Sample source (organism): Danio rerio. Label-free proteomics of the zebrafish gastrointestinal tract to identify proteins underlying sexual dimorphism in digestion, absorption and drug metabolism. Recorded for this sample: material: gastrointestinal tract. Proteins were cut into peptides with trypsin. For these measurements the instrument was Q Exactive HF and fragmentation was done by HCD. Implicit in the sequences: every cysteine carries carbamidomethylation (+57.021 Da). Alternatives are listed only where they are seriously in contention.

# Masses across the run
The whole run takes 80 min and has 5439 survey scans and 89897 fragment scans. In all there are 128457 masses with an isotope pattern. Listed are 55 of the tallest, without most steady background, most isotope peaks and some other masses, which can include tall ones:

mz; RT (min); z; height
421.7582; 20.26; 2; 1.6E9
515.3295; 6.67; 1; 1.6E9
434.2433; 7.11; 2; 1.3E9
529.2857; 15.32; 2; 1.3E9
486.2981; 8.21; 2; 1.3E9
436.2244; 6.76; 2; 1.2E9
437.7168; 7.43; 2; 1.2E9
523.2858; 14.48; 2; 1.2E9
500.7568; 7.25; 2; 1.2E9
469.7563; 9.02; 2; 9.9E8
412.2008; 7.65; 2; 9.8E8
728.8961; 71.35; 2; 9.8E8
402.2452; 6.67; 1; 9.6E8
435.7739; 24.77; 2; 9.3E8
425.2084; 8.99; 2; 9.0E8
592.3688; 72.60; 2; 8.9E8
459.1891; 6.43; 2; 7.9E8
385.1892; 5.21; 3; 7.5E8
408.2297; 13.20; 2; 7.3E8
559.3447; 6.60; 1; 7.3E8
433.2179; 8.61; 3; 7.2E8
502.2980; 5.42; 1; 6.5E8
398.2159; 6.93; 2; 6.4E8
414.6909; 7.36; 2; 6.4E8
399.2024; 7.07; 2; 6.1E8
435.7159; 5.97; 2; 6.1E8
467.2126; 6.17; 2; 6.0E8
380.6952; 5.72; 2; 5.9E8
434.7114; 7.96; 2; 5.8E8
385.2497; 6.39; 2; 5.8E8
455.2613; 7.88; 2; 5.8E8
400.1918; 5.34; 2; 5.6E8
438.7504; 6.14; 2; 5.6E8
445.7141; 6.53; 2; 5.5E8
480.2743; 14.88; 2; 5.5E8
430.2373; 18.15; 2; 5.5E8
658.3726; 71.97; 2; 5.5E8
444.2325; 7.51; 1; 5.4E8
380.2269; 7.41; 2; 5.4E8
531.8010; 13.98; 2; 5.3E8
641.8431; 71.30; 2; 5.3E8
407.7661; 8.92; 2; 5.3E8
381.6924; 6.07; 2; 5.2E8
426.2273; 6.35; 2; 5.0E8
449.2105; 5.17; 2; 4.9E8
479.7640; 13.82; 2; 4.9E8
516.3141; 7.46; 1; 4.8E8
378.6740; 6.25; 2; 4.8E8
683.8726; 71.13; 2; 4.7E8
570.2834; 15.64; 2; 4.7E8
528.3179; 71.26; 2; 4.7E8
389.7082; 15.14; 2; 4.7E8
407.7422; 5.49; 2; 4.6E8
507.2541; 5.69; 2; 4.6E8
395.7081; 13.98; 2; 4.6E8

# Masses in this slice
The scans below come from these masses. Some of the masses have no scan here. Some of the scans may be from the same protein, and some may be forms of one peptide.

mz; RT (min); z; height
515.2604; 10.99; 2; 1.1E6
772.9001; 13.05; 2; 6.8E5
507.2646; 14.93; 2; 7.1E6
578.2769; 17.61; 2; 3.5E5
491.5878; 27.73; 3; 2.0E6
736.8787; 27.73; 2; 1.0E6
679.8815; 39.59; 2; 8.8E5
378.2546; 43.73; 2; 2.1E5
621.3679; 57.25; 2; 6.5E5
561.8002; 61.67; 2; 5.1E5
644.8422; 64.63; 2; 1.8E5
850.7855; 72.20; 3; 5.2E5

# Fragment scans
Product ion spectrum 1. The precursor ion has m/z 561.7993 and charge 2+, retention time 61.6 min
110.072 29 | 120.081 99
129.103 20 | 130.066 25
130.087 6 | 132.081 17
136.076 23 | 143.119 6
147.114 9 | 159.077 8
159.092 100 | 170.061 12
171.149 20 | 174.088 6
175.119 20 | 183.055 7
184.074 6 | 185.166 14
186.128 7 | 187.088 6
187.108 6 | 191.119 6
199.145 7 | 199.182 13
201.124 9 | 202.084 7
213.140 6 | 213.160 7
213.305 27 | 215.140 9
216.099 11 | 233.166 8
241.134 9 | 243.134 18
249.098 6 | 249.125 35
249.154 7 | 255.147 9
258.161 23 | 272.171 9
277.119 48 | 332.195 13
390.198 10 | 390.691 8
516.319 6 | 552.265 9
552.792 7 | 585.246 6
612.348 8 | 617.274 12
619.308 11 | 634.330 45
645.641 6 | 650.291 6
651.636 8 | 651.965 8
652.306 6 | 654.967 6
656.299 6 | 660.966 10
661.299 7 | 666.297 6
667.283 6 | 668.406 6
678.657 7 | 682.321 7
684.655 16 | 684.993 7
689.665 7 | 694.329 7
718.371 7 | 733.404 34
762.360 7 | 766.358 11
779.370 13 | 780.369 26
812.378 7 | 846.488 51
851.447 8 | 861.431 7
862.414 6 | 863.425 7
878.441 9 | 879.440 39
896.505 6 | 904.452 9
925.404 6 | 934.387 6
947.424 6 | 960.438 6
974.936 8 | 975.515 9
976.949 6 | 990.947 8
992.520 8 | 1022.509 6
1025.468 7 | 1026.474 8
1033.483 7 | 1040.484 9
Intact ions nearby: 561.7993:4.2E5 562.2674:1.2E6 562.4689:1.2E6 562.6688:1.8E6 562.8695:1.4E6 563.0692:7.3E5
Peak assignments: immonium F (120.081), y1 (175.119), a2 (249.125), y2-NH3 (255.147), y2 (272.171), b2 (277.119), b3 (390.198), prec-H2O++ (552.792), y5 (634.330), y6 (733.404), y7 (846.488), y8 (975.515)
Sequence: FELVTNFPR
P(correct): 99%
Protein: UBX domain-containing protein 7 isoform X1 (ubxn7, A0AC58GLB2)

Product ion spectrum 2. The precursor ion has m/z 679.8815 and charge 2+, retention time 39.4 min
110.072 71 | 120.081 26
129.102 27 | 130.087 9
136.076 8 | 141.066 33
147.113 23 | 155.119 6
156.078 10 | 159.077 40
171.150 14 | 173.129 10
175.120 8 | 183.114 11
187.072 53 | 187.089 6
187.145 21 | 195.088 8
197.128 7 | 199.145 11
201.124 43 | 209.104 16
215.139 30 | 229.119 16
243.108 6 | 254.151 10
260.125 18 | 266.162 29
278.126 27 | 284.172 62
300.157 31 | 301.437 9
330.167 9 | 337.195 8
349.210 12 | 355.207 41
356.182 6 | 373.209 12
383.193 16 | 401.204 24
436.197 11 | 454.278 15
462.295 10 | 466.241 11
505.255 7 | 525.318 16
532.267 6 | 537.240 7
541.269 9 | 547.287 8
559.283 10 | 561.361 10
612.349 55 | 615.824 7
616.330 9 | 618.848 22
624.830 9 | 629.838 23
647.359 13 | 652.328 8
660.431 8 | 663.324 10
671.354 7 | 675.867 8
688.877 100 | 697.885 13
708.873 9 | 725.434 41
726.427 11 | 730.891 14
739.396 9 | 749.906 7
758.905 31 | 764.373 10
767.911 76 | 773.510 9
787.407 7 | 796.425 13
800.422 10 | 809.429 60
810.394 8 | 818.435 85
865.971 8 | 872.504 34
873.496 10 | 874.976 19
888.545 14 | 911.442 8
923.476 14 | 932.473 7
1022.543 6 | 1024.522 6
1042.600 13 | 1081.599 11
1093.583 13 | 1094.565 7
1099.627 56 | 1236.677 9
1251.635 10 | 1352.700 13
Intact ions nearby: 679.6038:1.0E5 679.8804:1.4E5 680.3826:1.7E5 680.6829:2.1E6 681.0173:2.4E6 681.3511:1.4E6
Peak assignments: y1-H2O (129.102), y1-NH3 (130.087), y1 (147.113), a2 (201.124), b2 (229.119), y3 (349.210), y4 (462.295), y5 (561.361), y6 (660.431), y7 (773.510), y8 (888.545), b10-H2O (1093.583), b10-NH3 (1094.565)
Sequence: EVNQDIVVITTK
P(correct): 90%
Protein: H/ACA ribonucleoprotein complex subunit DKC1 (dkc1, F1Q749)

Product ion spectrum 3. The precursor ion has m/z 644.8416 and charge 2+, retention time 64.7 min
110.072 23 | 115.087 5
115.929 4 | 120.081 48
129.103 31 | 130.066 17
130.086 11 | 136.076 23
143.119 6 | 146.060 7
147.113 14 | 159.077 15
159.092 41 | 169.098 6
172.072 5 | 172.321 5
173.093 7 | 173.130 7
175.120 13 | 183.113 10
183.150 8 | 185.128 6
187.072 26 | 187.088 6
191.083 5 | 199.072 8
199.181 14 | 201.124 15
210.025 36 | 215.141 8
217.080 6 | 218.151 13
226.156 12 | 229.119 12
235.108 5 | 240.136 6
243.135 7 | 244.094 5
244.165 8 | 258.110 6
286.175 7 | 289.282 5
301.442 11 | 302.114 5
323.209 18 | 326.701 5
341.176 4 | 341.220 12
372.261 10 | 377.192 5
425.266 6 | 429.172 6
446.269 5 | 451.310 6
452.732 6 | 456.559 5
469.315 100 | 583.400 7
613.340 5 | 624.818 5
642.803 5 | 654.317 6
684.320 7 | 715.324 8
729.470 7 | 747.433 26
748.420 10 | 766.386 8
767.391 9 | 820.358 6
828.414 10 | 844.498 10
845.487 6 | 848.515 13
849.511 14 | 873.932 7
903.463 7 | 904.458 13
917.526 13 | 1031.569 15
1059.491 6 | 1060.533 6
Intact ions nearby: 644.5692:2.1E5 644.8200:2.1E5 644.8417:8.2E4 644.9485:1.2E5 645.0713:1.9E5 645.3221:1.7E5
Peak assignments: y1-H2O (129.103), y1-NH3 (130.086), y1 (147.113), a2 (159.077), b2 (187.072), y2-NH3 (201.124), y2 (218.151), b3 (258.110), b5 (429.172), y4 (446.269), y7 (747.433), y9 (917.526), y10 (1031.569)
Sequence: DAANGITSLLDAK
P(correct): 99%
Protein: Choline transporter-like protein 5-B (slc44a5b, B0S5A7)

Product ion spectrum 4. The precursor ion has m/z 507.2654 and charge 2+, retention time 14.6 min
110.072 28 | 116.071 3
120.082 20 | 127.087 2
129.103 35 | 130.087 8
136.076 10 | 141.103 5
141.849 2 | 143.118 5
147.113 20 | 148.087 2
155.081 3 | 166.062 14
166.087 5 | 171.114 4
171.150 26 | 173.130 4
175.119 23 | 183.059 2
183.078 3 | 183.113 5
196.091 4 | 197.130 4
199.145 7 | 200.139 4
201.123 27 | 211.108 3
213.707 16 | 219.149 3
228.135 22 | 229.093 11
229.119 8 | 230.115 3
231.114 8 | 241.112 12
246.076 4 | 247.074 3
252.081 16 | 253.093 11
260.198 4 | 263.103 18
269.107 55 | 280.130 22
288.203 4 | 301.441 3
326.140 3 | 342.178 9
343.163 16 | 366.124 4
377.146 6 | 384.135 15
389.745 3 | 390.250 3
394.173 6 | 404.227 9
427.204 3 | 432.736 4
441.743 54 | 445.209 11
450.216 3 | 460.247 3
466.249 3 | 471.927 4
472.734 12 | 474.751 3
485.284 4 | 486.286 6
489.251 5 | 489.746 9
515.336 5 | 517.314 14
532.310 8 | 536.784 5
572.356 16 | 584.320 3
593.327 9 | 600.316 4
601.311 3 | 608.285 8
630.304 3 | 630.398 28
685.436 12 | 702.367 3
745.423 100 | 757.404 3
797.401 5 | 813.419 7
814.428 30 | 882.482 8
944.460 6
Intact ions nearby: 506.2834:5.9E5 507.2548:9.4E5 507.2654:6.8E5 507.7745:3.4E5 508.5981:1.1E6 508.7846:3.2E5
Peak assignments: immonium H (110.072), y1 (175.119), a2 (241.112), b2 (269.107), b3-H2O (366.124), b3 (384.135), y3 (404.227), y7-H2O++ (432.736), y7++ (441.743), y4 (517.314), y5 (630.398), y6 (745.423), y7 (882.482)
Sequence: MHDILTQR
P(correct): 99%
Protein: poly(ADP-ribose) glycohydrolase (pargl, A0A0R4ITH7)

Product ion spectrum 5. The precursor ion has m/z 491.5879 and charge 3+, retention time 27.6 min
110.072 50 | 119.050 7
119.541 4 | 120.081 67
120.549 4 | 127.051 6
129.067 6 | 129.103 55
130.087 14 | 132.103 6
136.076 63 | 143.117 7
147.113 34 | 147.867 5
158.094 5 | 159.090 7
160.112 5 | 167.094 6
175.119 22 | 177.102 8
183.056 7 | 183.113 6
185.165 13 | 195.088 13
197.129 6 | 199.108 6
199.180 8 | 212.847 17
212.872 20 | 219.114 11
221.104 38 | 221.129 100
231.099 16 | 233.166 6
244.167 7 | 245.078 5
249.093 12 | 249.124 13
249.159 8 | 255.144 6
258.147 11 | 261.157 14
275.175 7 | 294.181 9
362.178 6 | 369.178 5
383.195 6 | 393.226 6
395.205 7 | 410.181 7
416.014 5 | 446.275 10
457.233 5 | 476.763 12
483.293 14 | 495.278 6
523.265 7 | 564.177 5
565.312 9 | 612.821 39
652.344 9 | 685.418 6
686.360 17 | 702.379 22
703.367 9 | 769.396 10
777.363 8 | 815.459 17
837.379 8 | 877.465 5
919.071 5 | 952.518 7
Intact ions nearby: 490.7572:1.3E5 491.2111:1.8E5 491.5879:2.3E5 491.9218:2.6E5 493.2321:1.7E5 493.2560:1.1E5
Peak assignments: immonium H (110.072), immonium F (120.081), y1-H2O (129.103), y1-NH3 (130.087), y1 (147.113), a2 (221.129), b2 (249.124), y2-NH3 (258.147), y2 (275.175), int(GNTH) (410.181), y8++ (476.763), y11++ (612.821), y12++ (686.360), y6 (702.379), y7 (815.459), y8 (952.518)
Sequence: TFGNTHLANELQK
P(correct): 99%
Protein: poly(ADP-ribose) glycohydrolase (pargl, A0A0R4ITH7)

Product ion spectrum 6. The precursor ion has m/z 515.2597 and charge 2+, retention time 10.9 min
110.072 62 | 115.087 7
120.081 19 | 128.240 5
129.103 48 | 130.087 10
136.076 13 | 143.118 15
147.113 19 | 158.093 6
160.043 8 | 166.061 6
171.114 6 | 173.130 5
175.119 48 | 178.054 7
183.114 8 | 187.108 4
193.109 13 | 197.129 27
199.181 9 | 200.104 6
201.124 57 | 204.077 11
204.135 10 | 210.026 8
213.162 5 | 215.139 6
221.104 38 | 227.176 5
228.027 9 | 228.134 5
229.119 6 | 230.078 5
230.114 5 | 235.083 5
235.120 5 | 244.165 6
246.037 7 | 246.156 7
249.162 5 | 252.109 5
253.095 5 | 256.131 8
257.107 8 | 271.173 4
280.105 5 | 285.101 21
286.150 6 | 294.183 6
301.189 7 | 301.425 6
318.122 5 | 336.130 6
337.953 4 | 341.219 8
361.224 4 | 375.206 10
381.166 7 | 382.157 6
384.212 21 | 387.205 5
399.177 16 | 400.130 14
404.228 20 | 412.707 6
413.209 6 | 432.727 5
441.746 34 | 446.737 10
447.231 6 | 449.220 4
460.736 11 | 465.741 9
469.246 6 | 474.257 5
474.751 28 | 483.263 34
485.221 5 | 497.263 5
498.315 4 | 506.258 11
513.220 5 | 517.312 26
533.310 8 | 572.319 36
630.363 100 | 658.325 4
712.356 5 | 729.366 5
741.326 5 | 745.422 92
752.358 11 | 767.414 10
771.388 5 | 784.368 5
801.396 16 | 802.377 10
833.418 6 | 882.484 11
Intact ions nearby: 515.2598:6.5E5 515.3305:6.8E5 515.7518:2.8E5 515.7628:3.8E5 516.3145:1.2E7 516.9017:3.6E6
Compared with scan 4, this peptide measures about 15.99 Da heavier. The peaks in common include that scan's y1, y3, y4, y6, y7 and y7++. Moved by the same mass: scan 4's b2 to 285.101, b3 to 400.130.
Peak assignments: immonium H (110.072), y1-NH3 (158.093), y1 (175.119), b2-CH4SO (221.104), b4++ (257.107), b2 (285.101), y2-NH3 (286.150), b3-CH4SO (336.130), y3-NH3 (387.205), b3 (400.130), y3 (404.228), y7++ (441.746), b4-CH4SO (449.220), prec-CH4SO++ (483.263), a4 (485.221), prec-H2O++ (506.258), b4 (513.220), y4 (517.312), y6 (745.422), y7 (882.484)
Sequence: M(ox)HDILTQR
P(correct): 99%
Protein: poly(ADP-ribose) glycohydrolase (pargl, A0A0R4ITH7)

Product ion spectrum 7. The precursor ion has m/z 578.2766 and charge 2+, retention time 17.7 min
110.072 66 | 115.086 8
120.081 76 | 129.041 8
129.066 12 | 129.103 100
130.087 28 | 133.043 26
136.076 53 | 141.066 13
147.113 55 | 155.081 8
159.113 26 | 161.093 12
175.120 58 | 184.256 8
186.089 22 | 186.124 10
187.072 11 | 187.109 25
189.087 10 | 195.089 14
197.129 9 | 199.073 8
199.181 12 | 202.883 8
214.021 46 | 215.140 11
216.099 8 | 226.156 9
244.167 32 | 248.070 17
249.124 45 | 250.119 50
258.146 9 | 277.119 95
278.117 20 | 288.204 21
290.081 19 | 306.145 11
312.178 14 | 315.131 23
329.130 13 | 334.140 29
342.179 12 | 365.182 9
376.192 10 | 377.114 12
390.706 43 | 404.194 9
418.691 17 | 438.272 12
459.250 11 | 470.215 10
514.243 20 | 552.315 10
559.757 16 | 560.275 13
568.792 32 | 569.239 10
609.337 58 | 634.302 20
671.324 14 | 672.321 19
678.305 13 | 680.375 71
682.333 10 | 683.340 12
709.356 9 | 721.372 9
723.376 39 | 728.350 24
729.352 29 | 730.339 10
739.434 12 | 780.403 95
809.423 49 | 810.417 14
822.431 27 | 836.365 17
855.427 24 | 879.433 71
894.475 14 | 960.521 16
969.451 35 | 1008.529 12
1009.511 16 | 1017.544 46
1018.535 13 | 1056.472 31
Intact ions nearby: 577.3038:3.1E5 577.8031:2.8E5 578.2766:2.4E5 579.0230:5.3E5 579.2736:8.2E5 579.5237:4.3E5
Peak assignments: immonium C(cam) (133.043), immonium Y (136.076), a2 (159.113), y1 (175.120), b2 (187.109), y2 (288.204), b3-H2O (329.130), int(SCE) (377.114), y4 (552.315), y5 (609.337), y6 (680.375), y7 (809.423), y8 (969.451), y9 (1056.472)
Sequence: VSCEAGTYIR
P(correct): 99%
Protein: H/ACA ribonucleoprotein complex subunit DKC1 (dkc1, F1Q749)

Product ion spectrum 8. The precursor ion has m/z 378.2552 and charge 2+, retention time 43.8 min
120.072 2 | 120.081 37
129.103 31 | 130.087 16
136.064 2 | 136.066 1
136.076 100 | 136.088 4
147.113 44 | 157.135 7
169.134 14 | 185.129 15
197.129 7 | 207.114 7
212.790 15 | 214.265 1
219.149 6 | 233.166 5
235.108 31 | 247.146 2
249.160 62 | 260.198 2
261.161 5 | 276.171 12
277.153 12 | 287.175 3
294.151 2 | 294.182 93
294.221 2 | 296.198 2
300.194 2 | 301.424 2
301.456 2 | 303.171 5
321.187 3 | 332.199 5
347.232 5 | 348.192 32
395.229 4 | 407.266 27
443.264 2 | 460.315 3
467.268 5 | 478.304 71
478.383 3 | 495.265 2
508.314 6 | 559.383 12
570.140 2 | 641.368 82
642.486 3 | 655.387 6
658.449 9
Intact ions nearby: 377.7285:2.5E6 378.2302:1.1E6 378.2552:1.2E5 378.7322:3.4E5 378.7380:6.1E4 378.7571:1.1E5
Peak assignments: y1-H2O (129.103), y1-NH3 (130.087), y1 (147.113), a2 (169.134), b2 (197.129), y2 (260.198), b3 (296.198), int(VIS) (300.194), y3 (347.232), y4 (460.315), b5-H2O (478.304), y5 (559.383)
Sequence: VPVISLK
P(correct): 98%
Protein: Chromodomain-helicase-DNA-binding protein 9 isoform X1 (chd9, A0A8M2BGA5)

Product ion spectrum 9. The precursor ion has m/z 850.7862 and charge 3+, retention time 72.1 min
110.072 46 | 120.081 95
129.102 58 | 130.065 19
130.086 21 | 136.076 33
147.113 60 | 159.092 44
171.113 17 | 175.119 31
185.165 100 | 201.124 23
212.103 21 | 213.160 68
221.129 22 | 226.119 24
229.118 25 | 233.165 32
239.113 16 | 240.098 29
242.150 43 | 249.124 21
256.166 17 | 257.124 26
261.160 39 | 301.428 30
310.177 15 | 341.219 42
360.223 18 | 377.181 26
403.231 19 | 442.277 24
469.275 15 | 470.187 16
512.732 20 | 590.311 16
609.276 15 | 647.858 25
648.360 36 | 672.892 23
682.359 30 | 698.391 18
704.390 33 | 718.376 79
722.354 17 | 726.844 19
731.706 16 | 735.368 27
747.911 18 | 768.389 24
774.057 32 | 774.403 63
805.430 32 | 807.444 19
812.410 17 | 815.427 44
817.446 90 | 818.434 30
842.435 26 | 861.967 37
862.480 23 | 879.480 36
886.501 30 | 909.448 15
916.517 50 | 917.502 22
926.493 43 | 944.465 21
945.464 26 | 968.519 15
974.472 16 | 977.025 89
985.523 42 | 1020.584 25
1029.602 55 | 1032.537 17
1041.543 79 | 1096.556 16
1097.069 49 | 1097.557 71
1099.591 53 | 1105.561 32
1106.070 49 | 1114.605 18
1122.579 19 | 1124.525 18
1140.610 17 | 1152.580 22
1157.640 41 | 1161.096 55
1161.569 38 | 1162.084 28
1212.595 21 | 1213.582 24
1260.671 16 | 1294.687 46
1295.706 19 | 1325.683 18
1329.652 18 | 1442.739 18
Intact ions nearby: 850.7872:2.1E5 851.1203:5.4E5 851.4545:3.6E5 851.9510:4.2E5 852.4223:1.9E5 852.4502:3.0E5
Peak assignments: immonium H (110.072), y1-H2O (129.102), y1-NH3 (130.086), y1 (147.113), a2 (185.165), int(SI) (201.124), b2 (213.160), int(ID) (229.118), int(LQ) (242.150), int(VVG) (256.166), int(QQ) (257.124), b3 (341.219), y3 (360.223), b4 (469.275), y5 (590.311), y12++ (647.858), y12++ 13C (648.360), y13++ (704.390), y7 (718.376), y14++ (747.911), y15++ (805.430), y8 (817.446), y16++ (861.967), y9 (916.517), y17-H2O++ (917.502), y17++ (926.493), y18-NH3++ (968.519), y18++ (977.025), y10 (1029.602), y19-H2O++ (1032.537), y19++ (1041.543), y20-H2O++ (1096.556), y20-NH3++ (1097.069), y20++ (1105.561), y20++ 13C (1106.070), y11-NH3 (1140.610), y11 (1157.640), y21-NH3++ (1161.096), y12 (1294.687)
Sequence: VLQQETEIDSIHQLVVGATENVK
P(correct): 99%
Protein: Syntaxin-18 (stx18, Q4VBI7)

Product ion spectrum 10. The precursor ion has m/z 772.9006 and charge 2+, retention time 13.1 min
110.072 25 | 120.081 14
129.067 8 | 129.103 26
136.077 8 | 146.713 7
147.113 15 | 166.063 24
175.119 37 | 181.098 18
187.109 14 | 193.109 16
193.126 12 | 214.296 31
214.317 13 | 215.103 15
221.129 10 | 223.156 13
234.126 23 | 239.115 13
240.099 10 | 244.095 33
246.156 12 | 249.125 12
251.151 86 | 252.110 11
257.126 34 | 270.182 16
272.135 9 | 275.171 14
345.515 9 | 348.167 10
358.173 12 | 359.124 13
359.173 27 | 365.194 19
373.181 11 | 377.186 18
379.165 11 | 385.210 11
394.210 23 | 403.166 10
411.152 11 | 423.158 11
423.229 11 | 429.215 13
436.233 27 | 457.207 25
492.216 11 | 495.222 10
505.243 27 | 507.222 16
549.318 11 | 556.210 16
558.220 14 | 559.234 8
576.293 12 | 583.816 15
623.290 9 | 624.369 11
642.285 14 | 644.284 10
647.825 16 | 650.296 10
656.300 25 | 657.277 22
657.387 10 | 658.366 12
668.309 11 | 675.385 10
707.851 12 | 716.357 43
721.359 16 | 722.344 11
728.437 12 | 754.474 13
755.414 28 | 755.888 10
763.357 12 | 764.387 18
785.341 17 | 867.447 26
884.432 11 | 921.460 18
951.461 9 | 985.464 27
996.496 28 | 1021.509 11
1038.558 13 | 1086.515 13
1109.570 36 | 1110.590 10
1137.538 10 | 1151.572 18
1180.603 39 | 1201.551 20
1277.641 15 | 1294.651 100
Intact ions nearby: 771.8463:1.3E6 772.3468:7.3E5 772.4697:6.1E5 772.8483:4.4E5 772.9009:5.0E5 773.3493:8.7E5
Peak assignments: immonium H (110.072), y1 (175.119), a2 (223.156), y2 (246.156), b2 (251.151), b3-NH3 (348.167), b3 (365.194), b4 (436.233), b5 (549.318), y5 (624.369), y11++ (647.825), y12-NH3++ (707.851), y12++ (716.357), prec-NH3++ (764.387), y7 (867.447), b8 (921.460), y8 (996.496), y9 (1109.570), y10 (1180.603), y11-NH3 (1277.641), y11 (1294.651)
Sequence: LHNALENEHQLAR
P(correct): 99%
Protein: H/ACA ribonucleoprotein complex subunit DKC1 (dkc1, F1Q749)

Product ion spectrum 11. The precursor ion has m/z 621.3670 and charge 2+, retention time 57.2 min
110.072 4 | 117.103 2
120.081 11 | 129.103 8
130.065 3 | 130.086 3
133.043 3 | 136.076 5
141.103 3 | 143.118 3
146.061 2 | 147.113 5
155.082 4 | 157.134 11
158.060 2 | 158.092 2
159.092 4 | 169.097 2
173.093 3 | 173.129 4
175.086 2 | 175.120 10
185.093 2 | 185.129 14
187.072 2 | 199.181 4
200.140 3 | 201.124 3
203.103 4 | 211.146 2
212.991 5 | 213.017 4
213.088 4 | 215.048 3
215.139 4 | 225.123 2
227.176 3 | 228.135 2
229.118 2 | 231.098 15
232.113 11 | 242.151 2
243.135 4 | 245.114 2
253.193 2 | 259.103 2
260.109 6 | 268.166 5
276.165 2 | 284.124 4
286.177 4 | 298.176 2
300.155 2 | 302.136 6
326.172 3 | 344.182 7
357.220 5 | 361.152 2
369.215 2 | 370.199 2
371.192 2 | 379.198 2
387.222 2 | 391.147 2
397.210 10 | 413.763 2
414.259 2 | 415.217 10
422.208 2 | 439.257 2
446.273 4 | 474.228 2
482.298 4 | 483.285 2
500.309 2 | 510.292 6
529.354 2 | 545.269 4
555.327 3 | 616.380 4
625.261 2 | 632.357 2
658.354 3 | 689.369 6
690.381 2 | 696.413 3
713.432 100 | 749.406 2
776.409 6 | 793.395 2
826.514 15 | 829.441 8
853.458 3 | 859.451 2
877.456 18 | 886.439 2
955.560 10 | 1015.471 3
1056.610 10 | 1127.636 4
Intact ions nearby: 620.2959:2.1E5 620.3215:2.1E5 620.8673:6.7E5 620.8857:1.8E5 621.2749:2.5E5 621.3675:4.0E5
Peak assignments: int(AT-H2O) (155.082), a2 (157.134), y1-NH3 (158.092), int(AT) (173.093), int(SL-CO) (173.129), y1 (175.120), int(PS) (185.093), b2 (185.129), int(LI-CO) (199.181), int(SL) (201.124), int(TE-CO) (203.103), int(LP) (211.146), int(TE-H2O) (213.088), int(EL-CO) (215.139), int(EL-H2O) (225.123), int(LI) (227.176), int(TE) (231.098), int(IQ) (242.151), int(EL) (243.135), b3-H2O (268.166), int(ATE-H2O) (284.124), b3 (286.177), int(LPS) (298.176), int(ATE) (302.136), int(TEL-H2O) (326.172), int(TEL) (344.182), y6++ (357.220), a4 (387.222), b4-H2O (397.210), y7++ (413.763), b4 (415.217), b5-H2O (510.292), y5 (616.380), y6 (713.432), y7 (826.514), y8 (955.560), y9 (1056.610), y10 (1127.636)
Sequence: LATELPSLIQR as its M+1 isotope
P(correct): 99%
Protein: poly(ADP-ribose) glycohydrolase (pargl, A0A0R4ITH7)

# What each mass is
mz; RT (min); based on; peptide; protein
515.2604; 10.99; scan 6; M(ox)HDILTQR; pargl
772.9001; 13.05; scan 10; LHNALENEHQLAR; dkc1
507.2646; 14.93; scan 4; MHDILTQR; pargl
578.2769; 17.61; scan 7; VSCEAGTYIR; dkc1
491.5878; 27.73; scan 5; TFGNTHLANELQK; pargl
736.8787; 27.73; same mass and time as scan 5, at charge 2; TFGNTHLANELQK; pargl
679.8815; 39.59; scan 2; EVNQDIVVITTK; dkc1
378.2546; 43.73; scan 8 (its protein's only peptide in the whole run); VPVISLK; chd9 (rests on one peptide)
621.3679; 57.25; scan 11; LATELPSLIQR as its M+1 isotope; pargl
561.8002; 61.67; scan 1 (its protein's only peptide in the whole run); FELVTNFPR; ubxn7 (rests on one peptide)
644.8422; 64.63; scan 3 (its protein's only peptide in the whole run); DAANGITSLLDAK; slc44a5b (rests on one peptide)
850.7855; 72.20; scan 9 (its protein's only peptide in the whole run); VLQQETEIDSIHQLVVGATENVK; stx18 (rests on one peptide)

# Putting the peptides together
- Scans 2, 7 and 10: 3 peptides of H/ACA ribonucleoprotein complex subunit DKC1 (dkc1, F1Q749). These scans cover residues 154-166, 213-222 and 323-334 of its 506 residues.
- Scans 4, 5, 6 and 11: 3 peptides of poly(ADP-ribose) glycohydrolase (pargl, A0A0R4ITH7). These scans cover residues 237-247 and 547-567 of its 609 residues.